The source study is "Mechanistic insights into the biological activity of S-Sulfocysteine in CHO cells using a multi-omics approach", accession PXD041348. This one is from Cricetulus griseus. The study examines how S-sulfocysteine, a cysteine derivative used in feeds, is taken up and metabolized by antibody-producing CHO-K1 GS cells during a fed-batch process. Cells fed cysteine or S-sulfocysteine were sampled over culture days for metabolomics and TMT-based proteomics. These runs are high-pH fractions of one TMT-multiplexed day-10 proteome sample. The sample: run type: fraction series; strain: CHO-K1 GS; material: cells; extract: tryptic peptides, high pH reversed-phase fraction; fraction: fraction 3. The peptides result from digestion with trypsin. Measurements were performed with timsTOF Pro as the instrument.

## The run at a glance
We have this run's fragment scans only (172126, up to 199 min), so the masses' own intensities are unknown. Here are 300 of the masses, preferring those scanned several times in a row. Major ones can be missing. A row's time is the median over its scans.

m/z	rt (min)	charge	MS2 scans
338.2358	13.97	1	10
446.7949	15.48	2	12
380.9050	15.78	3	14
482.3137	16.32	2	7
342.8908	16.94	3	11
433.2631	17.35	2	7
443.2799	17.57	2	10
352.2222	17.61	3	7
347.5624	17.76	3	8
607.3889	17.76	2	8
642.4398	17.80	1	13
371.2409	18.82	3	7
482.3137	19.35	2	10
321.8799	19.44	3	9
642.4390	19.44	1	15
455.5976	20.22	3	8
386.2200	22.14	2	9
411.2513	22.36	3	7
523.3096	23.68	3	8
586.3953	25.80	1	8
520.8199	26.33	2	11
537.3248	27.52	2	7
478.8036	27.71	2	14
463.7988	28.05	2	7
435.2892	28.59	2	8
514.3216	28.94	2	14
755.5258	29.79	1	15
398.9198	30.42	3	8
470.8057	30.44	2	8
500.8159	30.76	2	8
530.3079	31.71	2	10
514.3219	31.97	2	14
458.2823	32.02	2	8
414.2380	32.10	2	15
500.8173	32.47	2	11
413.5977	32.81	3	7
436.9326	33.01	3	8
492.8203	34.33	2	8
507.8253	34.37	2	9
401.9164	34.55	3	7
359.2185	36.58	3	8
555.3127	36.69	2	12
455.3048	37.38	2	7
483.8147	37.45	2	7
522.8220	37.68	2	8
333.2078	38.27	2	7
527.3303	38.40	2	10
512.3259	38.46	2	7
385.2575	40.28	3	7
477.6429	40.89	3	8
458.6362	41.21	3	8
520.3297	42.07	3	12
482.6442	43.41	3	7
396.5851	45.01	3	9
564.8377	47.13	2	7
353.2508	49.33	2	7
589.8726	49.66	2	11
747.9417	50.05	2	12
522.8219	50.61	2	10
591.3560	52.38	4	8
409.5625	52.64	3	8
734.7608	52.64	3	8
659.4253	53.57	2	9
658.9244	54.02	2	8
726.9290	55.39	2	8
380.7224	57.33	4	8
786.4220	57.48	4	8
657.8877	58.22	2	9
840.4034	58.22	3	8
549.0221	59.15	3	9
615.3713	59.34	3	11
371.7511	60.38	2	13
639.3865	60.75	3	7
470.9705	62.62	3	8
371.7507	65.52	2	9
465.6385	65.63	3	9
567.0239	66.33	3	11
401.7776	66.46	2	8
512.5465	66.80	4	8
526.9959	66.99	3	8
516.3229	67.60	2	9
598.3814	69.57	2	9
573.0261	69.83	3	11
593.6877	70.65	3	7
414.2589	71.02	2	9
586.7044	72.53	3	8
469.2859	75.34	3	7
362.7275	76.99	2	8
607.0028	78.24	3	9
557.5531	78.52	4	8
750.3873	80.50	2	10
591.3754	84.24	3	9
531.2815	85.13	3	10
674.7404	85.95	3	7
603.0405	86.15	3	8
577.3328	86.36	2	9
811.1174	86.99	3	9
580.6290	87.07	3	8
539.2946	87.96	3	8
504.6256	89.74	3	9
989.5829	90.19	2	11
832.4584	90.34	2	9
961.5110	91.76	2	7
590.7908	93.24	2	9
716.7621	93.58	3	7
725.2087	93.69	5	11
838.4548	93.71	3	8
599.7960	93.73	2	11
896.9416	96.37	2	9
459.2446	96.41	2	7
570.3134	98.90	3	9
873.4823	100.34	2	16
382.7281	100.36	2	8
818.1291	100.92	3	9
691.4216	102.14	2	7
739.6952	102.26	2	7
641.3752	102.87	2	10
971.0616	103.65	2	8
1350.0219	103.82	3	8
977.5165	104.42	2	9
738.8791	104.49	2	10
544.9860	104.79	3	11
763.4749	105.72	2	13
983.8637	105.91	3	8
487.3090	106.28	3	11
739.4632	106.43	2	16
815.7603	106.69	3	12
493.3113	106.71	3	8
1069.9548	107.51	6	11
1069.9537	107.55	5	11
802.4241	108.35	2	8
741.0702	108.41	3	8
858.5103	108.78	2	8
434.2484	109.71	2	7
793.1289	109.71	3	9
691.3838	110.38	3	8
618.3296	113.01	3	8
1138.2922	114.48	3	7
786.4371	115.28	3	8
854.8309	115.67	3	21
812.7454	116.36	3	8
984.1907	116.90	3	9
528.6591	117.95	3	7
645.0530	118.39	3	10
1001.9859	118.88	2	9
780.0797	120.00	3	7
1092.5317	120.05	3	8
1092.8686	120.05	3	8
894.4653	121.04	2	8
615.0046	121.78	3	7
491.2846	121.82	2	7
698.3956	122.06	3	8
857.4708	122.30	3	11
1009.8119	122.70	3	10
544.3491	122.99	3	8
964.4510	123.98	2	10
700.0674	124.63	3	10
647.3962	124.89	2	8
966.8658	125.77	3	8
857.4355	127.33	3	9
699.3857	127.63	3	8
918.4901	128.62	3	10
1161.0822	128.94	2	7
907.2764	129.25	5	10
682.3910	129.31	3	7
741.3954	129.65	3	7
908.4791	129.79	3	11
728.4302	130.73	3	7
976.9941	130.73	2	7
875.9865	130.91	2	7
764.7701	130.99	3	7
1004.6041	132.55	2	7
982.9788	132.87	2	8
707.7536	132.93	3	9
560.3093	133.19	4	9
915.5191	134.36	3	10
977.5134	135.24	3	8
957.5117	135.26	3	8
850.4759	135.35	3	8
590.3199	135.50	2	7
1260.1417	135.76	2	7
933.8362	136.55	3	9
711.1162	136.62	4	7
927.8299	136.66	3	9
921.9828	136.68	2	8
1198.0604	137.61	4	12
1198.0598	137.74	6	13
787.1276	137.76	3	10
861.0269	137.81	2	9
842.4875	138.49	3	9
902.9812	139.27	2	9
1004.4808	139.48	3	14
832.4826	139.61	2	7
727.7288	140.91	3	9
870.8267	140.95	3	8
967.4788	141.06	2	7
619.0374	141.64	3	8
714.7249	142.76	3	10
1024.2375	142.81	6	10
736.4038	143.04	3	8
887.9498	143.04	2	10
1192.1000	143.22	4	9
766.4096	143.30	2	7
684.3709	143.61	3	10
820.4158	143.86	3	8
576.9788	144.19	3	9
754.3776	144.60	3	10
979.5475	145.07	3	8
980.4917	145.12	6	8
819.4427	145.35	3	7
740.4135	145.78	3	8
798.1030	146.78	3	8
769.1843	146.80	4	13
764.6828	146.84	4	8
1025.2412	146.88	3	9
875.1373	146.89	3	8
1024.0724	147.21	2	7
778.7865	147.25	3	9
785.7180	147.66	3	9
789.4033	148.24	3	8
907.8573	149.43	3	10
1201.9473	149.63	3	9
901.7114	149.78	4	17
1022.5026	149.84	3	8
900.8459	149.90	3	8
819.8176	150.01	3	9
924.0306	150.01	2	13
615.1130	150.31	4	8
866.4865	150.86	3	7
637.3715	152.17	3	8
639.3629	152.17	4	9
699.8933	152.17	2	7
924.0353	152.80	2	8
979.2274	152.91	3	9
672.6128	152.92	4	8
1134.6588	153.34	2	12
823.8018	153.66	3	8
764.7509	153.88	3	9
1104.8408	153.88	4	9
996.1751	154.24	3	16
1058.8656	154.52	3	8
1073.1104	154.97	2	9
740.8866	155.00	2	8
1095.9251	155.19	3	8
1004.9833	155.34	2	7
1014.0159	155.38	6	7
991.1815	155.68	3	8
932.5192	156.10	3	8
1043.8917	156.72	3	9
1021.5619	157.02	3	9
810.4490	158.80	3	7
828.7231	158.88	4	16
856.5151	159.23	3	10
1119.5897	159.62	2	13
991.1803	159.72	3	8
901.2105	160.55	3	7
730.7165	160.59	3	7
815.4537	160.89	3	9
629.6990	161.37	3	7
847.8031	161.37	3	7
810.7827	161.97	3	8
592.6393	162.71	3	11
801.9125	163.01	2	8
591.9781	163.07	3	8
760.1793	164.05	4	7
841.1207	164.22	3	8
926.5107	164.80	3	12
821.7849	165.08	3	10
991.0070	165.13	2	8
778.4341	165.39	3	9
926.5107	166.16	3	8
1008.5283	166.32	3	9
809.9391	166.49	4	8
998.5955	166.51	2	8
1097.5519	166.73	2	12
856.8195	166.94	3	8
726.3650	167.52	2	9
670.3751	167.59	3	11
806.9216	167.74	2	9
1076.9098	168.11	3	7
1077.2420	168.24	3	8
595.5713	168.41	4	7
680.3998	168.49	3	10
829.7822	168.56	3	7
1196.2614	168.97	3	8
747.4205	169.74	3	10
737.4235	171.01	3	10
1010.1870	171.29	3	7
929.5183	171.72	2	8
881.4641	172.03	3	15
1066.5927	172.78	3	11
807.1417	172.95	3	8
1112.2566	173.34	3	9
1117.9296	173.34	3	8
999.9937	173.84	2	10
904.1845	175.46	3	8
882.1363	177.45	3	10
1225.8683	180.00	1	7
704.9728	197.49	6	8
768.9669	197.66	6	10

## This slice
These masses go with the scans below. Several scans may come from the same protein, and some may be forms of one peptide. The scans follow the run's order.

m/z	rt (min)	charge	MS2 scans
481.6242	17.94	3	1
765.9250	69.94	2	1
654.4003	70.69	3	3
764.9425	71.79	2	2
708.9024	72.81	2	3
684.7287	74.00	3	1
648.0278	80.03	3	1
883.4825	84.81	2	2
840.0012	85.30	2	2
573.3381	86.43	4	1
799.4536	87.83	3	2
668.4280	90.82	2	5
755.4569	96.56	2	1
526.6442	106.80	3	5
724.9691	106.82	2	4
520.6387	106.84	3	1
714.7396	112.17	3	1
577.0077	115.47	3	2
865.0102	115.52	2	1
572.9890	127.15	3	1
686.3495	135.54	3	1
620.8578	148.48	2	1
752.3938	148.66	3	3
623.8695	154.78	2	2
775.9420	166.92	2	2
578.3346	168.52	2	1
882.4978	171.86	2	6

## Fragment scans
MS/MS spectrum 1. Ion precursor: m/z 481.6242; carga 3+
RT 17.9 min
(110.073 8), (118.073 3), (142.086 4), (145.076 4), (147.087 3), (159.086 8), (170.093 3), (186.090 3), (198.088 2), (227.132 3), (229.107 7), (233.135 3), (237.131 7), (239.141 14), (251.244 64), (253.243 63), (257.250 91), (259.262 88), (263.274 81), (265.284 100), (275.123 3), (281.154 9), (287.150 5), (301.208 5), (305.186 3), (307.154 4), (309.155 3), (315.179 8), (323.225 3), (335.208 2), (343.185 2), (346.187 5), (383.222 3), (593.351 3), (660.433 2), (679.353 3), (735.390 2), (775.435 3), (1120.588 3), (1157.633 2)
Peak annotations: none made
Candidates, best first: unassigned

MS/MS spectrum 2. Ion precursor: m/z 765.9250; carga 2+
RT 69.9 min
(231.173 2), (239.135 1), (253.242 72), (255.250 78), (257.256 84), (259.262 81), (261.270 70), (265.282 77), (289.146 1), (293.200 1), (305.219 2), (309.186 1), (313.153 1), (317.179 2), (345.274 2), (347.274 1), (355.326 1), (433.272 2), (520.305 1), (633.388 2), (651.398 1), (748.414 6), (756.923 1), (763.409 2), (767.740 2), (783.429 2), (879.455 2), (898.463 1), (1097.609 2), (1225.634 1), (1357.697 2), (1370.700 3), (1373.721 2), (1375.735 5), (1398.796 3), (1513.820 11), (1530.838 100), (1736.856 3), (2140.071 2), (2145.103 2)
Peak annotations:
| m/z | ion |
|---|---|
| 1530.84 | parent |
| 748.41 | b4 |
| 1398.80 | b7 |
| 433.27 | b1 |
| 783.43 | y4 |
| 633.39 | b3 |
| 879.46 | b5 |
| 756.92 | parent-H2O++ |
| 898.46 | y5 |
| 520.31 | b2 |
Candidates, best first:
- [TMTpro]-QSIDMSK[TMTpro]N | very likely
From: Adrenal ferredoxin (Fdx1, A0A8C2MP60)

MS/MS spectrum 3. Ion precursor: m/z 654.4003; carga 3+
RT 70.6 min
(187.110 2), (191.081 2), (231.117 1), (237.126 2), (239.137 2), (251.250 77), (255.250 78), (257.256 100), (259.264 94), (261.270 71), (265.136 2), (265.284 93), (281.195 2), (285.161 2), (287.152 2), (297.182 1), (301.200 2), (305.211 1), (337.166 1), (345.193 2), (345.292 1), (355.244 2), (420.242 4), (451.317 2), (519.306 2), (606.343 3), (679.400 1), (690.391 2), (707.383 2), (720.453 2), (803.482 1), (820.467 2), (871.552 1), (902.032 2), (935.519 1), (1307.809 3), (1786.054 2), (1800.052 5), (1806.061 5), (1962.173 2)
Peak annotations:
| m/z | ion |
|---|---|
| 420.24 | b1 |
| 606.34 | b3 |
| 707.38 | b4 |
| 519.31 | b2 |
| 451.32 | y1 |
| 820.47 | b5 |
| 305.21 | intact tag |
Candidates, best first:
- [TMTpro]-DVSTLNSGK[TMTpro]K[TMTpro] | very likely
From: Dolichyl-diphosphooligosaccharide--protein glycosyltransferase subunit 1 (Rpn1, G3HID0)

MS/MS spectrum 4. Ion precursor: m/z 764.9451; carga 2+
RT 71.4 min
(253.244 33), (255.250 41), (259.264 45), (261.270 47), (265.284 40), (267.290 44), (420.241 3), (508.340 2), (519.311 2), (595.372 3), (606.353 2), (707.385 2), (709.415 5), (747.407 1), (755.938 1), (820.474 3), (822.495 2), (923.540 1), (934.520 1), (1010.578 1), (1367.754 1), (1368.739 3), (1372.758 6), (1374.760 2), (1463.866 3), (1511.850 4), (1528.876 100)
Against scan 3, the neutral mass is about 432.30 Da lighter. The peaks in common include scan 3's b1, b2, b3, b4 and b5.
Peak annotations:
| m/z | ion |
|---|---|
| 1528.88 | parent |
| 709.42 | y4 |
| 595.37 | y3 |
| 420.24 | b1 |
| 820.47 | b5 |
| 707.39 | b4 |
| 822.50 | y5 |
| 519.31 | b2 |
| 508.34 | y2 |
| 606.35 | b3 |
| 1010.58 | y7 |
| 934.52 | b6 |
| 755.94 | parent-H2O++ |
| 923.54 | y6 |
Candidates, best first:
- [TMTpro]-DVSTLNSGK[TMTpro] | very likely
From: Dolichyl-diphosphooligosaccharide--protein glycosyltransferase subunit 1 (Rpn1, G3HID0)

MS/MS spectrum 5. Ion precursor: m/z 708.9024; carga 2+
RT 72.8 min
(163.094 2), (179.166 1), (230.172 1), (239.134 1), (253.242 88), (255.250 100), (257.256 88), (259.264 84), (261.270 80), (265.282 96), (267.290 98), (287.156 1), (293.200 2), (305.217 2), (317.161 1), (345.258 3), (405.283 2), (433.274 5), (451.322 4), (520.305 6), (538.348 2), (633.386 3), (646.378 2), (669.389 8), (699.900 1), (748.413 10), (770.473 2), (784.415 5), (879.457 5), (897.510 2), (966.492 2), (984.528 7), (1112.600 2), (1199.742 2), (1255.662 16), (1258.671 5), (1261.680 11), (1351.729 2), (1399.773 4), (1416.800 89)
Against scan 2, this peptide measures about 114.05 Da lighter. Recurring here: scan 2's b1, b2, b3, b4 and b5. Moved by the same mass: scan 2's y4 to 669.39 (y3 here), y5 to 784.42 (y4 here).
Peak annotations:
| m/z | ion |
|---|---|
| 1416.80 | parent |
| 748.41 | b4 |
| 669.39 | y3 |
| 984.53 | y6 |
| 520.31 | b2 |
| 784.42 | y4 |
| 879.46 | b5 |
| 433.27 | b1 |
| 451.32 | y1 |
| 633.39 | b3 |
| 405.28 | a1 |
| 966.49 | b6 |
| 897.51 | y5 |
| 538.35 | y2 |
| 699.90 | parent-H2O++ |
Candidates, best first:
- [TMTpro]-QSIDMSK[TMTpro] | very likely
From: Adrenal ferredoxin (Fdx1, A0A8C2MP60)

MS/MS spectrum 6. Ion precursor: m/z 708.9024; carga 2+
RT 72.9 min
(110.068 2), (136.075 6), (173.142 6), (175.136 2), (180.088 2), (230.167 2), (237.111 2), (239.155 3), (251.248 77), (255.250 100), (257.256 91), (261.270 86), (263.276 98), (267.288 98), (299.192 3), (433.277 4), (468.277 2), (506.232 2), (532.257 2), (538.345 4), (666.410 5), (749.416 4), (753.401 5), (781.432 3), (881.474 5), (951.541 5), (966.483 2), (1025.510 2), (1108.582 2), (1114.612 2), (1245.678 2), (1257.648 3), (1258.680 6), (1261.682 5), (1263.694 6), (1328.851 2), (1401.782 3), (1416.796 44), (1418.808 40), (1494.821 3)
Peak annotations:
| m/z | ion |
|---|---|
| 1416.80 | parent |
| 136.08 | Imm-Y |
| 538.35 | y2 |
| 433.28 | b1 |
| 966.48 | b6 |
Candidates, best first:
- [TMTpro]-QYDAPSK[TMTpro] | toss-up
- [TMTpro]-QSIDMSK[TMTpro] | long shot
Another sequence also explains some of the peaks.

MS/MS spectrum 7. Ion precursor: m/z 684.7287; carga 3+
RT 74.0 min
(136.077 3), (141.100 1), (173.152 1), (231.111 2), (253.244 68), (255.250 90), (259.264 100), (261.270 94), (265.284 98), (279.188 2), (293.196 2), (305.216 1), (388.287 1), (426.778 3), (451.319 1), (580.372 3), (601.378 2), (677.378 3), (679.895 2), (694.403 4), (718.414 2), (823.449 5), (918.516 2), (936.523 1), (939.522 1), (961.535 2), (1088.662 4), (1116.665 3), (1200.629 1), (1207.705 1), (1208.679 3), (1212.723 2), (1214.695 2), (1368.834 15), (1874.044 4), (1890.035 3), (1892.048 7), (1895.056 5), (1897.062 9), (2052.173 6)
Peak annotations:
| m/z | ion |
|---|---|
| 2052.17 | parent |
| 823.45 | y4 |
| 1088.66 | a4 |
| 694.40 | y3 |
| 136.08 | Imm-Y |
| 1116.67 | b4 |
| 580.37 | y2 |
| 426.78 | b2++ |
| 677.38 | y3-NH3 |
| 918.52 | y5-H2O |
| 679.90 | b6++ |
| 1212.72 | b5-NH3 |
| 451.32 | y1 |
| 936.52 | y5 |
| 305.22 | intact tag |
| 1200.63 | y7 |
Candidates, best first:
- [TMTpro]-K[TMTpro]DTYIENEK[TMTpro] | very likely
From: Dolichyl-diphosphooligosaccharide--protein glycosyltransferase subunit 1 (Rpn1, G3HID0)

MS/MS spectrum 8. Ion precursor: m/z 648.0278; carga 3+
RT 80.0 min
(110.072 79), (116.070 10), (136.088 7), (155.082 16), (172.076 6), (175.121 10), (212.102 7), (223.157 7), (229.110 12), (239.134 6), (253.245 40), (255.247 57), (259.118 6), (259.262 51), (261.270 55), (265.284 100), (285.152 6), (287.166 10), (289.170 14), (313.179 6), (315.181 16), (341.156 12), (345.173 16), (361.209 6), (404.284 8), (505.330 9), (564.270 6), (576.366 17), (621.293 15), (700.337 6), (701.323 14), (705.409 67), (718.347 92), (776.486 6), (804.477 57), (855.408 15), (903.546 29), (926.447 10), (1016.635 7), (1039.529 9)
Peak annotations:
| m/z | ion |
|---|---|
| 718.35 | y8 |
| 110.07 | Imm-H |
| 705.41 | b4 |
| 804.48 | b5 |
| 903.55 | b6 |
| 576.37 | b3 |
| 155.08 | PG internal |
| 621.29 | y7 |
| 855.41 | y9 |
| 701.32 | y8-NH3 |
| 175.12 | y1 |
| 926.45 | y10 |
| 505.33 | b2 |
| 1039.53 | y11 |
| 404.28 | b1 |
| 1016.64 | b7 |
| 212.10 | PGG internal |
| 700.34 | y8-H2O |
| 776.49 | a5 |
| 564.27 | y6 |
Candidates, best first:
- [TMTpro]-VTAEVVLAHPGGGSTSR | near certain
From: Dolichyl-diphosphooligosaccharide--protein glycosyltransferase subunit 1 (Rpn1, G3HID0)

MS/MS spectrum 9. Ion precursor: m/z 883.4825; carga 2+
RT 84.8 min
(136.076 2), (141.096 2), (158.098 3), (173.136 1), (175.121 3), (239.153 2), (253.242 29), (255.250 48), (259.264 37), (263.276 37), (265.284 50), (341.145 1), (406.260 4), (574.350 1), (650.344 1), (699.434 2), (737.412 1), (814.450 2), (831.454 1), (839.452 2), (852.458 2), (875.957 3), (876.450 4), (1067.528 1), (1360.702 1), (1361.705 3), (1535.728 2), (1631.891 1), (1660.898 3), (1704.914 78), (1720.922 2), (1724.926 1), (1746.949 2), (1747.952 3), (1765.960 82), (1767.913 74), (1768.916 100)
Peak annotations:
| m/z | ion |
|---|---|
| 1765.96 | parent |
| 406.26 | b1 |
| 699.43 | y3 |
| 136.08 | Imm-Y |
| 1360.70 | y9 |
| 574.35 | b3 |
| 1067.53 | b7 |
| 737.41 | b4 |
Candidates, best first:
- [TMTpro]-TPAYSQDTFK[TMTpro] | likely
From: Dolichyl-diphosphooligosaccharide--protein glycosyltransferase subunit 1 (Rpn1, G3HID0), if the peptide is right

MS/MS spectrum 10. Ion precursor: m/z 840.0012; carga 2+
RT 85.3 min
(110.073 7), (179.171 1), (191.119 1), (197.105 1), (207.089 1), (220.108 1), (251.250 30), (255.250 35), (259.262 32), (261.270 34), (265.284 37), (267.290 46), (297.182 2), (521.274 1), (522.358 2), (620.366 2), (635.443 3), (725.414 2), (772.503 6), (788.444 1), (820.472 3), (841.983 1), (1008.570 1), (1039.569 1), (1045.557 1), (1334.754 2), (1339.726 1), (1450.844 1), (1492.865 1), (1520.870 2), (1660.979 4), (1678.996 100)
Peak annotations:
| m/z | ion |
|---|---|
| 1679.00 | parent |
| 110.07 | Imm-H |
| 772.50 | y4 |
| 820.47 | b5 |
| 635.44 | y3 |
| 522.36 | y2 |
Candidates, best first:
- [TMTpro]-TVDLSSHLAK[TMTpro] | very likely
From: Dolichyl-diphosphooligosaccharide--protein glycosyltransferase subunit 1 (Rpn1, G3HID0)

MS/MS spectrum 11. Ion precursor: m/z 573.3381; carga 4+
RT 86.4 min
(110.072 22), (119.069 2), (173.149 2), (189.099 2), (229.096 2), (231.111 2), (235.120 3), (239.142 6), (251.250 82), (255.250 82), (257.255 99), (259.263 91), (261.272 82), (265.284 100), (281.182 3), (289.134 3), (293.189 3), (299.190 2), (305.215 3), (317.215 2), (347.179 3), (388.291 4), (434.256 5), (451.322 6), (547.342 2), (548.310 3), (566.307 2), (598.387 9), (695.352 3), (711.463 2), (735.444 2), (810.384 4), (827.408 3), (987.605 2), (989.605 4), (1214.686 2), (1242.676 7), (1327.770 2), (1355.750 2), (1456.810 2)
Peak annotations:
| m/z | ion |
|---|---|
| 110.07 | Imm-H |
| 598.39 | y2 |
| 1242.68 | b6 |
| 451.32 | y1 |
| 810.38 | b5 |
| 305.22 | intact tag |
| 695.35 | b4 |
| 1456.81 | b8 |
| 566.31 | b3 |
| 735.44 | y3 |
| 1327.77 | a7 |
| 1355.75 | b7 |
| 1214.69 | a6 |
Candidates, best first:
- [TMTpro]-SSSEDK[TMTpro]ITVHFK[TMTpro] | very likely
From: Adrenal ferredoxin (Fdx1, A0A8C2MP60)

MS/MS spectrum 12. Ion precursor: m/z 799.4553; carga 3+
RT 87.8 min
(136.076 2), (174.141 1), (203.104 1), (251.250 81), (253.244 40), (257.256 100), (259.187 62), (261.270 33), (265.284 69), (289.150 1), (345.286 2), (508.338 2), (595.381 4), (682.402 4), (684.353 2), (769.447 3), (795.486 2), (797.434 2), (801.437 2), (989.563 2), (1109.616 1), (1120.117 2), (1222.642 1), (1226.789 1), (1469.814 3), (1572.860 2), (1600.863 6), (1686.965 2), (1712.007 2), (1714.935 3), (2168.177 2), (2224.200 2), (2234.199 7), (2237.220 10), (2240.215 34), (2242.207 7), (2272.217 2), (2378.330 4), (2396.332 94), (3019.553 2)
Peak annotations:
| m/z | ion |
|---|---|
| 2396.33 | parent |
| 682.40 | y4 |
| 595.38 | y3 |
| 1714.94 | b9 |
| 797.43 | b4 |
| 684.35 | b3 |
| 795.49 | y5 |
| 801.44 | b8++ |
| 136.08 | Imm-Y |
| 508.34 | y2 |
Candidates, best first:
- [TMTpro]-DTYIENEK[TMTpro]LSSGK[TMTpro] | very likely
From: Dolichyl-diphosphooligosaccharide--protein glycosyltransferase subunit 1 (Rpn1, G3HID0)

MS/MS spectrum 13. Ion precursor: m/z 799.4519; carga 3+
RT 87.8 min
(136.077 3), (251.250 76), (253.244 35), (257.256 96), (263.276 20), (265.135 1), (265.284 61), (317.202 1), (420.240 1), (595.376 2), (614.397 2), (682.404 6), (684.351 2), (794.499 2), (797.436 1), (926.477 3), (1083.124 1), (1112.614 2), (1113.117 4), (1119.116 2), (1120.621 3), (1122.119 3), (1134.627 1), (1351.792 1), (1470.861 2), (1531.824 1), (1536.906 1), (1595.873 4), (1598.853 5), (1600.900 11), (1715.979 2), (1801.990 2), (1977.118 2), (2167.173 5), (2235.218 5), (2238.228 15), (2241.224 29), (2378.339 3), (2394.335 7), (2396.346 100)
The same precursor as scan 12 and at about the same time. Recurring here: that scan's b3, b4, y3 and y4.
Peak annotations:
| m/z | ion |
|---|---|
| 2396.35 | parent |
| 682.40 | y4 |
| 136.08 | Imm-Y |
| 926.48 | b5 |
| 1977.12 | y12 |
| 1470.86 | y8 |
| 614.40 | y6++ |
| 595.38 | y3 |
| 1801.99 | b10 |
| 684.35 | b3 |
| 797.44 | b4 |
| 420.24 | b1 |
Candidates, best first:
- [TMTpro]-DTYIENEK[TMTpro]LSSGK[TMTpro] | very likely
From: Dolichyl-diphosphooligosaccharide--protein glycosyltransferase subunit 1 (Rpn1, G3HID0)

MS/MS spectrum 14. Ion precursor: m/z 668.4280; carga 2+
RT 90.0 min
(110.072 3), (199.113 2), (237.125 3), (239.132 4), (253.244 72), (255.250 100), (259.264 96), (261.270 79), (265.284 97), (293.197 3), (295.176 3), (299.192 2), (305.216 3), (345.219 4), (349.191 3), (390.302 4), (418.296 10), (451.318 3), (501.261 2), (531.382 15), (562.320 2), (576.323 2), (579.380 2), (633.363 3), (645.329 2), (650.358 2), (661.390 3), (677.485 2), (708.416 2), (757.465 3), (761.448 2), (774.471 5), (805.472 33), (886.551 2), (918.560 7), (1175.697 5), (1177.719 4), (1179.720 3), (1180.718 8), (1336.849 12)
Peak annotations:
| m/z | ion |
|---|---|
| 805.47 | y5 |
| 531.38 | b2 |
| 418.30 | b1 |
| 918.56 | y6 |
| 390.30 | a1 |
| 305.22 | intact tag |
| 451.32 | y1 |
| 757.47 | b4 |
| 579.38 | y3 |
| 708.42 | y4 |
Candidates, best first:
- [TMTpro]-ILPEGAK[TMTpro] | likely
From: Dolichyl-diphosphooligosaccharide--protein glycosyltransferase subunit 1 (Rpn1, G3HID0), if the peptide is right

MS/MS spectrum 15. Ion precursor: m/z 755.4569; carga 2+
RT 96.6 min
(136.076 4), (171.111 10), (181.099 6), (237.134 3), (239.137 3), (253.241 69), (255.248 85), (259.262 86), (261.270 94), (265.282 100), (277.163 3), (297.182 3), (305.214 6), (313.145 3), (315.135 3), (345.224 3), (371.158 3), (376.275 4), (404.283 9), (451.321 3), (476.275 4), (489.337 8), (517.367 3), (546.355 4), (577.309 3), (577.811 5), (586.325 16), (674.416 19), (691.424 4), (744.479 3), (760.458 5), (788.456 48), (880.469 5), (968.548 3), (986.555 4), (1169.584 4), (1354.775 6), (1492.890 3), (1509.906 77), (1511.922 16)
Peak annotations:
| m/z | ion |
|---|---|
| 1509.91 | parent |
| 404.28 | b1 |
| 305.21 | intact tag |
| 880.47 | y5 |
| 451.32 | y1 |
| 517.37 | b2 |
Candidates, best first:
- [TMTpro]-VLLGDEQK[TMTpro] | toss-up
- [TMTpro]-VLLNAEDK[TMTpro] | long shot
Another sequence also explains some of the peaks.
From: E3 ubiquitin-protein ligase listerin (Ltn1, A0A8C2MX58), if the peptide is right

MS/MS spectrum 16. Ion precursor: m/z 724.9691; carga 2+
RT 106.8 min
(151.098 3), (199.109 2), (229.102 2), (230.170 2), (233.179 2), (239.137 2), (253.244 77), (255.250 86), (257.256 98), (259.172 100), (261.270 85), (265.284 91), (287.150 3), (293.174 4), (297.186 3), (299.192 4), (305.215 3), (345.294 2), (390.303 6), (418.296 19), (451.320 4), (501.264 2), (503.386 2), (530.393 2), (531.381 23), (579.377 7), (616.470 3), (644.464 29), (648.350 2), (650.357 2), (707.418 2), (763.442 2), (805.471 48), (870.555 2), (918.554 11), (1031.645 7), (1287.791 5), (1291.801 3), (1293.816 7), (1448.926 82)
Peak annotations:
| m/z | ion |
|---|---|
| 1448.93 | parent |
| 805.47 | y5 |
| 644.46 | b3 |
| 531.38 | b2 |
| 418.30 | b1 |
| 918.55 | y6 |
| 579.38 | y3 |
| 1031.65 | y7 |
| 390.30 | a1 |
| 451.32 | y1 |
| 616.47 | a3 |
| 305.22 | intact tag |
| 870.56 | b5 |
| 503.39 | a2 |
Candidates, best first:
- [TMTpro]-IILPEGAK[TMTpro] | near certain
From: Dolichyl-diphosphooligosaccharide--protein glycosyltransferase subunit 1 (Rpn1, G3HID0)

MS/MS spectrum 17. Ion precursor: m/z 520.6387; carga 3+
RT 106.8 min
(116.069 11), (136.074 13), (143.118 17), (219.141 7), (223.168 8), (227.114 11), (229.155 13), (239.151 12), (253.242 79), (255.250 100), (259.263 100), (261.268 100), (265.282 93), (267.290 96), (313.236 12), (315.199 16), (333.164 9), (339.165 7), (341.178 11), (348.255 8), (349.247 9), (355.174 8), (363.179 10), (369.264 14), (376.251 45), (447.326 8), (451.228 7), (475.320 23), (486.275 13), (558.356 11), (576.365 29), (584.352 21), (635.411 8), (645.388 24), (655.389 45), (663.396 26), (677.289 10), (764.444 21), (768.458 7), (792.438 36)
Peak annotations:
| m/z | ion |
|---|---|
| 655.39 | y6 |
| 376.25 | b1 |
| 792.44 | b5 |
| 576.37 | b3 |
| 663.40 | b4 |
| 645.39 | b4-H2O |
| 475.32 | b2 |
| 764.44 | a5 |
| 584.35 | y5 |
| 227.11 | y2-NH3 |
| 558.36 | b3-H2O |
| 348.26 | a1 |
| 447.33 | a2 |
| 355.17 | y3-NH3 |
| 768.46 | y7 |
Candidates, best first:
- [TMTpro]-AVTSEIAVLQS[Dehydrated]R | very likely
From: Dolichyl-diphosphooligosaccharide--protein glycosyltransferase subunit 1 (Rpn1, G3HID0)

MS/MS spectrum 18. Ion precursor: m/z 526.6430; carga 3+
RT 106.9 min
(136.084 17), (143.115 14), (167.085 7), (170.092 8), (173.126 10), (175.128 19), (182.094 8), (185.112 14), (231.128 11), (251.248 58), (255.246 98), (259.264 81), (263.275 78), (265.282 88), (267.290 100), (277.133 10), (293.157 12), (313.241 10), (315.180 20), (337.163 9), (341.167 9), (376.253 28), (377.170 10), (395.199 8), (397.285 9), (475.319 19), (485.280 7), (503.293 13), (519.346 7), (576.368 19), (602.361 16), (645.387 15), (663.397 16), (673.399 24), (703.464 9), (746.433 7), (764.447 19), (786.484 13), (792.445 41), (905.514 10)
Against scan 17, this peptide measures about 18.01 Da heavier. Shared peaks include that scan's b1, b2, b3, b4 and b5. Shifted by that mass: scan 17's y5 to 602.36, y6 to 673.40, y7 to 786.48.
Peak annotations:
| m/z | ion |
|---|---|
| 792.45 | b5 |
| 376.25 | b1 |
| 673.40 | y6 |
| 475.32 | b2 |
| 764.45 | a5 |
| 576.37 | b3 |
| 602.36 | y5 |
| 663.40 | b4 |
| 645.39 | b4-H2O |
| 786.48 | y7 |
| 503.29 | y4 |
| 485.28 | y4-H2O |
Candidates, best first:
- [TMTpro]-AVTSEIAVLQSR | near certain
From: Dolichyl-diphosphooligosaccharide--protein glycosyltransferase subunit 1 (Rpn1, G3HID0)

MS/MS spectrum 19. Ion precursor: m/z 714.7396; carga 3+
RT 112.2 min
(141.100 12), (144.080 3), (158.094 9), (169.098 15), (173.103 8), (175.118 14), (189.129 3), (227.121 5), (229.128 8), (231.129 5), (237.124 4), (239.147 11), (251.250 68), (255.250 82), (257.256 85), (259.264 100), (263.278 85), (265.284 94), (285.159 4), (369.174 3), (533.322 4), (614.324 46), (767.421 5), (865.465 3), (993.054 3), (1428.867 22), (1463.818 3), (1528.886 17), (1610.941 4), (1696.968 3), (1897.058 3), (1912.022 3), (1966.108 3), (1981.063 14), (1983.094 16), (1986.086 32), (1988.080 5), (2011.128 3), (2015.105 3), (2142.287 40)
Peak annotations:
| m/z | ion |
|---|---|
| 614.32 | y6 |
| 1528.89 | b8 |
| 175.12 | y1 |
| 158.09 | y1-NH3 |
| 229.13 | y2-NH3 |
| 767.42 | b4 |
| 533.32 | b2 |
| 1897.06 | b12 |
| 1696.97 | b10 |
Candidates, best first:
- [TMTpro]-LDFSITK[TMTpro]DPAAEAR | very likely
From: Dolichyl-diphosphooligosaccharide--protein glycosyltransferase subunit 1 (Rpn1, G3HID0)

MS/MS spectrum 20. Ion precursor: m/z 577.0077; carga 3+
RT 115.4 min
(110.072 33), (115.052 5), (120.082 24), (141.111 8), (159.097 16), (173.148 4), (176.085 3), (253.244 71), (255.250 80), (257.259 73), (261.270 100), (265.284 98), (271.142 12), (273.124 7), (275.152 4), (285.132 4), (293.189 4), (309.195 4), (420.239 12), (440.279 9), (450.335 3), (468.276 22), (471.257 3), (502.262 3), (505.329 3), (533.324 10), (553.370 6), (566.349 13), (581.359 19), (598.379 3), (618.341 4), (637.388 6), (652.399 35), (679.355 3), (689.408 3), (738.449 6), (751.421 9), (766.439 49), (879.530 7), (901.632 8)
Peak annotations:
| m/z | ion |
|---|---|
| 766.44 | b4 |
| 652.40 | b3 |
| 468.28 | b1 |
| 581.36 | b2 |
| 566.35 | y2 |
| 751.42 | y4 |
| 440.28 | a1 |
| 879.53 | b5 |
| 637.39 | y3 |
| 553.37 | a2 |
| 738.45 | a4 |
Candidates, best first:
- [TMTpro]-YIANLVNADK[TMTpro] | near certain
From: Vacuolar protein sorting-associated protein 33B (Vps33b, A0A9J7JHU1)

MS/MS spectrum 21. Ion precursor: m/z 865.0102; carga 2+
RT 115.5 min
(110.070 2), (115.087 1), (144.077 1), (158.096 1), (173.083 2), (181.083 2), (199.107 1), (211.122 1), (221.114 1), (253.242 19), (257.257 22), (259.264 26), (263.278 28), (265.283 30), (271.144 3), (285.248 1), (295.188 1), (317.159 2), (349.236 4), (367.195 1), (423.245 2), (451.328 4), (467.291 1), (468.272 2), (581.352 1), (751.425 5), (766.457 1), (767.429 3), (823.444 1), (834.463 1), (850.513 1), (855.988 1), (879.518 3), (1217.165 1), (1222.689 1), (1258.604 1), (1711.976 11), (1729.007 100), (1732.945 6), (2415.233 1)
Same neutral mass as scan 20, in a different charge state and at about the same time. Shared peaks include scan 20's b1, b2, b4, b5 and y4.
Peak annotations:
| m/z | ion |
|---|---|
| 1729.01 | parent |
| 751.43 | y4 |
| 451.33 | y1 |
| 879.52 | b5 |
| 468.27 | b1 |
| 766.46 | b4 |
| 855.99 | parent-H2O++ |
| 581.35 | b2 |
Candidates, best first:
- [TMTpro]-YIANLVNADK[TMTpro] | very likely
From: Vacuolar protein sorting-associated protein 33B (Vps33b, A0A9J7JHU1)

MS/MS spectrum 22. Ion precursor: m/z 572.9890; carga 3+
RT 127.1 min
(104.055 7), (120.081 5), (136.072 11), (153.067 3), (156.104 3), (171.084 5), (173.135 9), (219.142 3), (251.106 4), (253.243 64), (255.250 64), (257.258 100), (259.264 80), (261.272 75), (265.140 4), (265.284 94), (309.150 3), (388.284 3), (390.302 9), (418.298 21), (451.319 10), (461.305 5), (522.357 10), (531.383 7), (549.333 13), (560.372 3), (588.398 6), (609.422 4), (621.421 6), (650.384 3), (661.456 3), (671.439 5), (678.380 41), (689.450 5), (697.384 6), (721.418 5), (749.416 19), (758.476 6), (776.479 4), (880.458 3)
Peak annotations:
| m/z | ion |
|---|---|
| 678.38 | b3 |
| 418.30 | b1 |
| 749.42 | b4 |
| 549.33 | b2 |
| 522.36 | y2 |
| 390.30 | a1 |
| 621.42 | y3 |
| 721.42 | a4 |
| 880.46 | b5 |
| 650.38 | a3 |
Candidates, best first:
- [TMTpro]-LMEAMSEVK[TMTpro]A | near certain
From: Vacuolar protein sorting-associated protein 33B (Vps33b, A0A9J7JHU1)

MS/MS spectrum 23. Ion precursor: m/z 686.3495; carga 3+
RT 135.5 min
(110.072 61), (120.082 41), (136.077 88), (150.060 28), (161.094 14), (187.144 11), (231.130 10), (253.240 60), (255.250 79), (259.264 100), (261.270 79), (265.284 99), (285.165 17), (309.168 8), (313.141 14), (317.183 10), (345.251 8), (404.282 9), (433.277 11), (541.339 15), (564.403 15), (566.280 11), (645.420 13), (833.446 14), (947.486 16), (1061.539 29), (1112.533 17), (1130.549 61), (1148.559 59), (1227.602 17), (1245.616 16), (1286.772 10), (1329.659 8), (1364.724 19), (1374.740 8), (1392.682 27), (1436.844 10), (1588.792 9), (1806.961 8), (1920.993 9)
Peak annotations:
| m/z | ion |
|---|---|
| 136.08 | Imm-Y |
| 110.07 | Imm-H |
| 1130.55 | b7-H2O |
| 1148.56 | b7 |
| 120.08 | Imm-F |
| 1061.54 | b6 |
| 150.06 | y1 |
| 1392.68 | b9 |
| 1227.60 | b8-H2O |
| 947.49 | b5 |
| 1245.62 | b8 |
| 541.34 | b2 |
| 833.45 | b4 |
| 566.28 | b7-NH3++ |
| 404.28 | b1 |
| 1588.79 | b11-H2O |
Candidates, best first:
- [TMTpro]-VHYENNSPFLTITSM | near certain
From: Dolichyl-diphosphooligosaccharide--protein glycosyltransferase subunit 1 (Rpn1, G3HID0)

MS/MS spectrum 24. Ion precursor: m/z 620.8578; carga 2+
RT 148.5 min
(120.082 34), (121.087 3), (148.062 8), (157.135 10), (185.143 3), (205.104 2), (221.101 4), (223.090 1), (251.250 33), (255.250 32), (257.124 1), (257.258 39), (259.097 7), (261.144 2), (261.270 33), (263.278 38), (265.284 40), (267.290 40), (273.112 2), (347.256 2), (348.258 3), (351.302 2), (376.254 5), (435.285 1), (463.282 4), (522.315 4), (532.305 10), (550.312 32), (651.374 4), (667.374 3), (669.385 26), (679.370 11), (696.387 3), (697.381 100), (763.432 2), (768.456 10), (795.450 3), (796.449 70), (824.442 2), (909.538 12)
Peak annotations:
| m/z | ion |
|---|---|
| 697.38 | b4 |
| 796.45 | b5 |
| 120.08 | Imm-F |
| 550.31 | b3 |
| 669.39 | a4 |
| 909.54 | b6 |
| 679.37 | b4-H2O |
| 532.31 | b3-H2O |
| 768.46 | a5 |
| 148.06 | y1 |
| 376.25 | b1 |
| 522.32 | a3 |
| 463.28 | b2 |
| 348.26 | a1 |
| 121.09 | Imm-F 13C |
| 261.14 | y2 |
| 435.29 | a2 |
Candidates, best first:
- [TMTpro]-ASSFVLALE | near certain
From: Dolichyl-diphosphooligosaccharide--protein glycosyltransferase subunit 1 (Rpn1, G3HID0)

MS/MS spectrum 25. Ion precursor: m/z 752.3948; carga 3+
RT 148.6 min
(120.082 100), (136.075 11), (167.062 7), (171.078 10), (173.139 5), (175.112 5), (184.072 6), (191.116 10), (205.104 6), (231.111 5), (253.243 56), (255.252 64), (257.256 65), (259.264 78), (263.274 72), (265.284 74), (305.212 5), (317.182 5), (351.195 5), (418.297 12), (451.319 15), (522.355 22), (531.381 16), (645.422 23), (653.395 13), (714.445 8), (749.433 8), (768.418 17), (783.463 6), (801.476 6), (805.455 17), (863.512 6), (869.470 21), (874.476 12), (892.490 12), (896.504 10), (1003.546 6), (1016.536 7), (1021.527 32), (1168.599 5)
Peak annotations:
| m/z | ion |
|---|---|
| 120.08 | Imm-F |
| 1021.53 | b6 |
| 645.42 | b3 |
| 522.36 | y2 |
| 869.47 | y5 |
| 805.46 | b4 |
| 768.42 | y4 |
| 531.38 | b2 |
| 451.32 | y1 |
| 653.40 | y3 |
| 418.30 | b1 |
| 892.49 | b5 |
| 874.48 | b5-H2O |
| 1016.54 | y6 |
| 305.21 | intact tag |
| 1168.60 | b7 |
Candidates, best first:
- [TMTpro]-LLNC[Carbamidomethyl]SEFAFTDMAK[TMTpro] | near certain
From: Vacuolar protein sorting-associated protein 33B (Vps33b, A0A9J7JHU1)

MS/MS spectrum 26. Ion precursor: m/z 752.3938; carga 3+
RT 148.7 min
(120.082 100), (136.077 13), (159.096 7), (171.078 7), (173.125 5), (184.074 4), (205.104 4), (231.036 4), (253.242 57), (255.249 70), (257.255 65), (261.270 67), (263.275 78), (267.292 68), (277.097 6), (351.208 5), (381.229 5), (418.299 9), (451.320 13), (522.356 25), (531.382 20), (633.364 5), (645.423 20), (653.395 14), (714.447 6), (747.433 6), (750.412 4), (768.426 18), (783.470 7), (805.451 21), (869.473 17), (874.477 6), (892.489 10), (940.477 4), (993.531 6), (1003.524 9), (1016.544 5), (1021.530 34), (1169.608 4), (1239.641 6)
Same precursor as scan 25 and at about the same time. Recurring here: scan 25's b5, b6, y1, y2, y3, y4, y5 and y6.
Peak annotations:
| m/z | ion |
|---|---|
| 120.08 | Imm-F |
| 1021.53 | b6 |
| 522.36 | y2 |
| 805.45 | b4 |
| 645.42 | b3 |
| 531.38 | b2 |
| 768.43 | y4 |
| 869.47 | y5 |
| 653.40 | y3 |
| 451.32 | y1 |
| 892.49 | b5 |
| 418.30 | b1 |
| 1003.52 | b6-H2O |
| 993.53 | a6 |
| 874.48 | b5-H2O |
| 1239.64 | b8 |
| 1016.54 | y6 |
| 750.41 | y4-H2O |
Candidates, best first:
- [TMTpro]-LLNC[Carbamidomethyl]SEFAFTDMAK[TMTpro] | near certain
From: Vacuolar protein sorting-associated protein 33B (Vps33b, A0A9J7JHU1)

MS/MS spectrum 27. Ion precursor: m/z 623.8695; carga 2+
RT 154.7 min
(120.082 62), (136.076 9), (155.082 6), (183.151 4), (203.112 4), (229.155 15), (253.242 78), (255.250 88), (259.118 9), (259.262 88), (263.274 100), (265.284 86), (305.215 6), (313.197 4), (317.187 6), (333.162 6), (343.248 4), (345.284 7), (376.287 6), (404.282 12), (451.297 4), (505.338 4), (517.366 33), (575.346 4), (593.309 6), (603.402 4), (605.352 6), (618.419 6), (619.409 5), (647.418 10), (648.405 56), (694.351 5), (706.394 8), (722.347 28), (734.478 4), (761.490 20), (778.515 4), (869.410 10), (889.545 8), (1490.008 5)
Peak annotations:
| m/z | ion |
|---|---|
| 648.41 | b3 |
| 517.37 | b2 |
| 761.49 | b4 |
| 229.16 | y2 |
| 404.28 | b1 |
| 889.55 | b5 |
| 305.22 | intact tag |
| 376.29 | a1 |
Candidates, best first:
- [TMTpro]-VLMLQEPL | near certain
From: Dolichyl-diphosphooligosaccharide--protein glycosyltransferase subunit 1 (Rpn1, G3HID0)

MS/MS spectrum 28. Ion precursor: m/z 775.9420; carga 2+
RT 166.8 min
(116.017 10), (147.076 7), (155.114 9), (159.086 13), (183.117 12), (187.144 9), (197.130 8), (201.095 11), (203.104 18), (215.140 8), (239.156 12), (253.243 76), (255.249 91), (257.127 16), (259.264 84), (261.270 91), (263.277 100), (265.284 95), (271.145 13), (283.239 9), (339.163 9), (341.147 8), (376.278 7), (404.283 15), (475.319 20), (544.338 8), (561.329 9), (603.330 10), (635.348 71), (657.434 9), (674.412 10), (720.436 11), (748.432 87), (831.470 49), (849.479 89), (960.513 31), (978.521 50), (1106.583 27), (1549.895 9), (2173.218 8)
Peak annotations:
| m/z | ion |
|---|---|
| 849.48 | b5 |
| 748.43 | b4 |
| 635.35 | b3 |
| 978.52 | b6 |
| 831.47 | b5-H2O |
| 960.51 | b6-H2O |
| 1106.58 | b7 |
| 475.32 | b2 |
| 404.28 | b1 |
| 720.44 | a4 |
| 215.14 | y2-H2O |
Candidates, best first:
- [TMTpro]-VAC[Carbamidomethyl]ITEQVLTL | near certain
From: Dolichyl-diphosphooligosaccharide--protein glycosyltransferase subunit 1 (Rpn1, G3HID0)

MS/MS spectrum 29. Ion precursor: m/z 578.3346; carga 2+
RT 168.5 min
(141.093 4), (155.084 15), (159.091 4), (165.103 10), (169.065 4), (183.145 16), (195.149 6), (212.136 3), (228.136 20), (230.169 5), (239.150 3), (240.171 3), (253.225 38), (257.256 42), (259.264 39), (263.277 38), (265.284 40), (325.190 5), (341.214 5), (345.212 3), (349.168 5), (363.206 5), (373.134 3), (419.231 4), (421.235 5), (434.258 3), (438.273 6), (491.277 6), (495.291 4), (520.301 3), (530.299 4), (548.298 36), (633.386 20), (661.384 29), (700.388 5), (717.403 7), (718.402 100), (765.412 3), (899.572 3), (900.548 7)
Peak annotations: none made
Candidates, best first: no confident match

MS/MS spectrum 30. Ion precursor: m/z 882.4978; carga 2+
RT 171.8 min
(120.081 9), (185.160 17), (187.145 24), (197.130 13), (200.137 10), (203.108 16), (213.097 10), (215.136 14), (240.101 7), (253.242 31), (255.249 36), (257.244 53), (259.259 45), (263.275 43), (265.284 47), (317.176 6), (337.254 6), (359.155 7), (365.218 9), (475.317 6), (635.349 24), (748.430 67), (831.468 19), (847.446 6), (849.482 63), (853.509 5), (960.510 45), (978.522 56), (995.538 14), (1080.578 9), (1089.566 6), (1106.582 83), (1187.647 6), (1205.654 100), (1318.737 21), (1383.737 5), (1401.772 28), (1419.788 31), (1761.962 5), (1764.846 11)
Against scan 28, the neutral mass is about 213.11 Da heavier. Recurring here: that scan's b2, b3, b4, b5, b6 and b7.
Peak annotations:
| m/z | ion |
|---|---|
| 1205.65 | b8 |
| 1106.58 | b7 |
| 748.43 | b4 |
| 849.48 | b5 |
| 978.52 | b6 |
| 960.51 | b6-H2O |
| 1419.79 | b10 |
| 1401.77 | b10-H2O |
| 635.35 | b3 |
| 1318.74 | b9 |
| 831.47 | b5-H2O |
| 359.16 | TEQ internal |
| 1089.57 | b7-NH3 |
| 1187.65 | b8-H2O |
| 475.32 | b2 |
Candidates, best first:
- [TMTpro]-VAC[Carbamidomethyl]ITEQVLTLVN | near certain
From: Dolichyl-diphosphooligosaccharide--protein glycosyltransferase subunit 1 (Rpn1, G3HID0)

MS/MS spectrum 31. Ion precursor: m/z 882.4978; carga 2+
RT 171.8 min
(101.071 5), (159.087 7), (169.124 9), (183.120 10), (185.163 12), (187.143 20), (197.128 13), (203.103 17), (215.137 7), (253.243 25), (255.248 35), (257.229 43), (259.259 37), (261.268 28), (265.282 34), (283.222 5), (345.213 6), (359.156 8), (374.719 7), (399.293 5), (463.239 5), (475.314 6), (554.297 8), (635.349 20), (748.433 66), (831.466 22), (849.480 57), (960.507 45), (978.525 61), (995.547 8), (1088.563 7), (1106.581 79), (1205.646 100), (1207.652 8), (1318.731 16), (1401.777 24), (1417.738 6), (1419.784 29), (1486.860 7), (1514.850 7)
Same precursor as scan 30 and at about the same time. The peaks in common include that scan's b3, b4, b5, b6, b7, b8, b9 and b10.
Peak annotations:
| m/z | ion |
|---|---|
| 1205.65 | b8 |
| 1106.58 | b7 |
| 748.43 | b4 |
| 978.53 | b6 |
| 849.48 | b5 |
| 960.51 | b6-H2O |
| 1419.78 | b10 |
| 1401.78 | b10-H2O |
| 831.47 | b5-H2O |
| 635.35 | b3 |
| 187.14 | IT-CO internal |
| 1318.73 | b9 |
| 197.13 | IT-H2O internal |
| 359.16 | TEQ internal |
| 1088.56 | b7-H2O |
| 1514.85 | b11-H2O |
| 215.14 | IT internal |
| 345.21 | y3 |
| 475.31 | b2 |
| 101.07 | Imm-Q |
Candidates, best first:
- [TMTpro]-VAC[Carbamidomethyl]ITEQVLTLVN | near certain
From: Dolichyl-diphosphooligosaccharide--protein glycosyltransferase subunit 1 (Rpn1, G3HID0)

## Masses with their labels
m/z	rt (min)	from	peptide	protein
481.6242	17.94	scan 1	not assigned	-
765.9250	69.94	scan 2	[TMTpro]-QSIDMSK[TMTpro]N	Fdx1
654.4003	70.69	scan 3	[TMTpro]-DVSTLNSGK[TMTpro]K[TMTpro]	Rpn1
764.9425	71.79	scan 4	[TMTpro]-DVSTLNSGK[TMTpro]	Rpn1
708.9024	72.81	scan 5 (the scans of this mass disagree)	[TMTpro]-QSIDMSK[TMTpro]	Fdx1
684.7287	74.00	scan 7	[TMTpro]-K[TMTpro]DTYIENEK[TMTpro]	Rpn1
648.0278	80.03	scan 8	[TMTpro]-VTAEVVLAHPGGGSTSR	Rpn1
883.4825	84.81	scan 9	[TMTpro]-TPAYSQDTFK[TMTpro] (uncertain)	Rpn1, if the peptide is right
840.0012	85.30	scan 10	[TMTpro]-TVDLSSHLAK[TMTpro]	Rpn1
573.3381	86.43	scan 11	[TMTpro]-SSSEDK[TMTpro]ITVHFK[TMTpro]	Fdx1
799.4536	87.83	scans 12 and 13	[TMTpro]-DTYIENEK[TMTpro]LSSGK[TMTpro]	Rpn1
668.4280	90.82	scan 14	[TMTpro]-ILPEGAK[TMTpro] (uncertain)	Rpn1, if the peptide is right
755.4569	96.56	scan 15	[TMTpro]-VLLGDEQK[TMTpro] (only a guess)	Ltn1, if the peptide is right
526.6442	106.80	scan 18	[TMTpro]-AVTSEIAVLQSR	Rpn1
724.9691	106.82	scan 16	[TMTpro]-IILPEGAK[TMTpro]	Rpn1
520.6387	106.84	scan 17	[TMTpro]-AVTSEIAVLQS[Dehydrated]R	Rpn1
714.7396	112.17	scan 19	[TMTpro]-LDFSITK[TMTpro]DPAAEAR	Rpn1
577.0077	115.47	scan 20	[TMTpro]-YIANLVNADK[TMTpro]	Vps33b
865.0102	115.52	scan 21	[TMTpro]-YIANLVNADK[TMTpro]	Vps33b
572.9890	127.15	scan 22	[TMTpro]-LMEAMSEVK[TMTpro]A	Vps33b
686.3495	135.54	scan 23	[TMTpro]-VHYENNSPFLTITSM	Rpn1
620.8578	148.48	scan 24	[TMTpro]-ASSFVLALE	Rpn1
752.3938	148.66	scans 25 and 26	[TMTpro]-LLNC[Carbamidomethyl]SEFAFTDMAK[TMTpro]	Vps33b
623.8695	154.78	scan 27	[TMTpro]-VLMLQEPL	Rpn1
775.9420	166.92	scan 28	[TMTpro]-VAC[Carbamidomethyl]ITEQVLTL	Rpn1
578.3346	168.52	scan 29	not assigned	-
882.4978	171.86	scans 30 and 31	[TMTpro]-VAC[Carbamidomethyl]ITEQVLTLVN	Rpn1

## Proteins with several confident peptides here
- Scans 2, 5 and 11: 3 peptides of Adrenal ferredoxin (Fdx1, A0A8C2MP60). These scans cover residues 65-76 and 180-187 of its 188 residues.
- Scans 3, 4, 7, 8, 10, 12, 13, 16, 17, 18, 19, 23, 24, 27, 28, 30 and 31: 14 peptides of Dolichyl-diphosphooligosaccharide--protein glycosyltransferase subunit 1 (Rpn1, G3HID0). These scans cover residues 41-76, 218-232, 374-381, 435-442, 461-474, 477-489, 510-519, 527-538 and 581-594 of its 609 residues. Scans 9 and 14 may belong here too.
- Scans 20, 21, 22, 25 and 26: 3 peptides of Vacuolar protein sorting-associated protein 33B (Vps33b, A0A9J7JHU1). These scans cover residues 94-103, 555-568 and 620-629 of its 629 residues.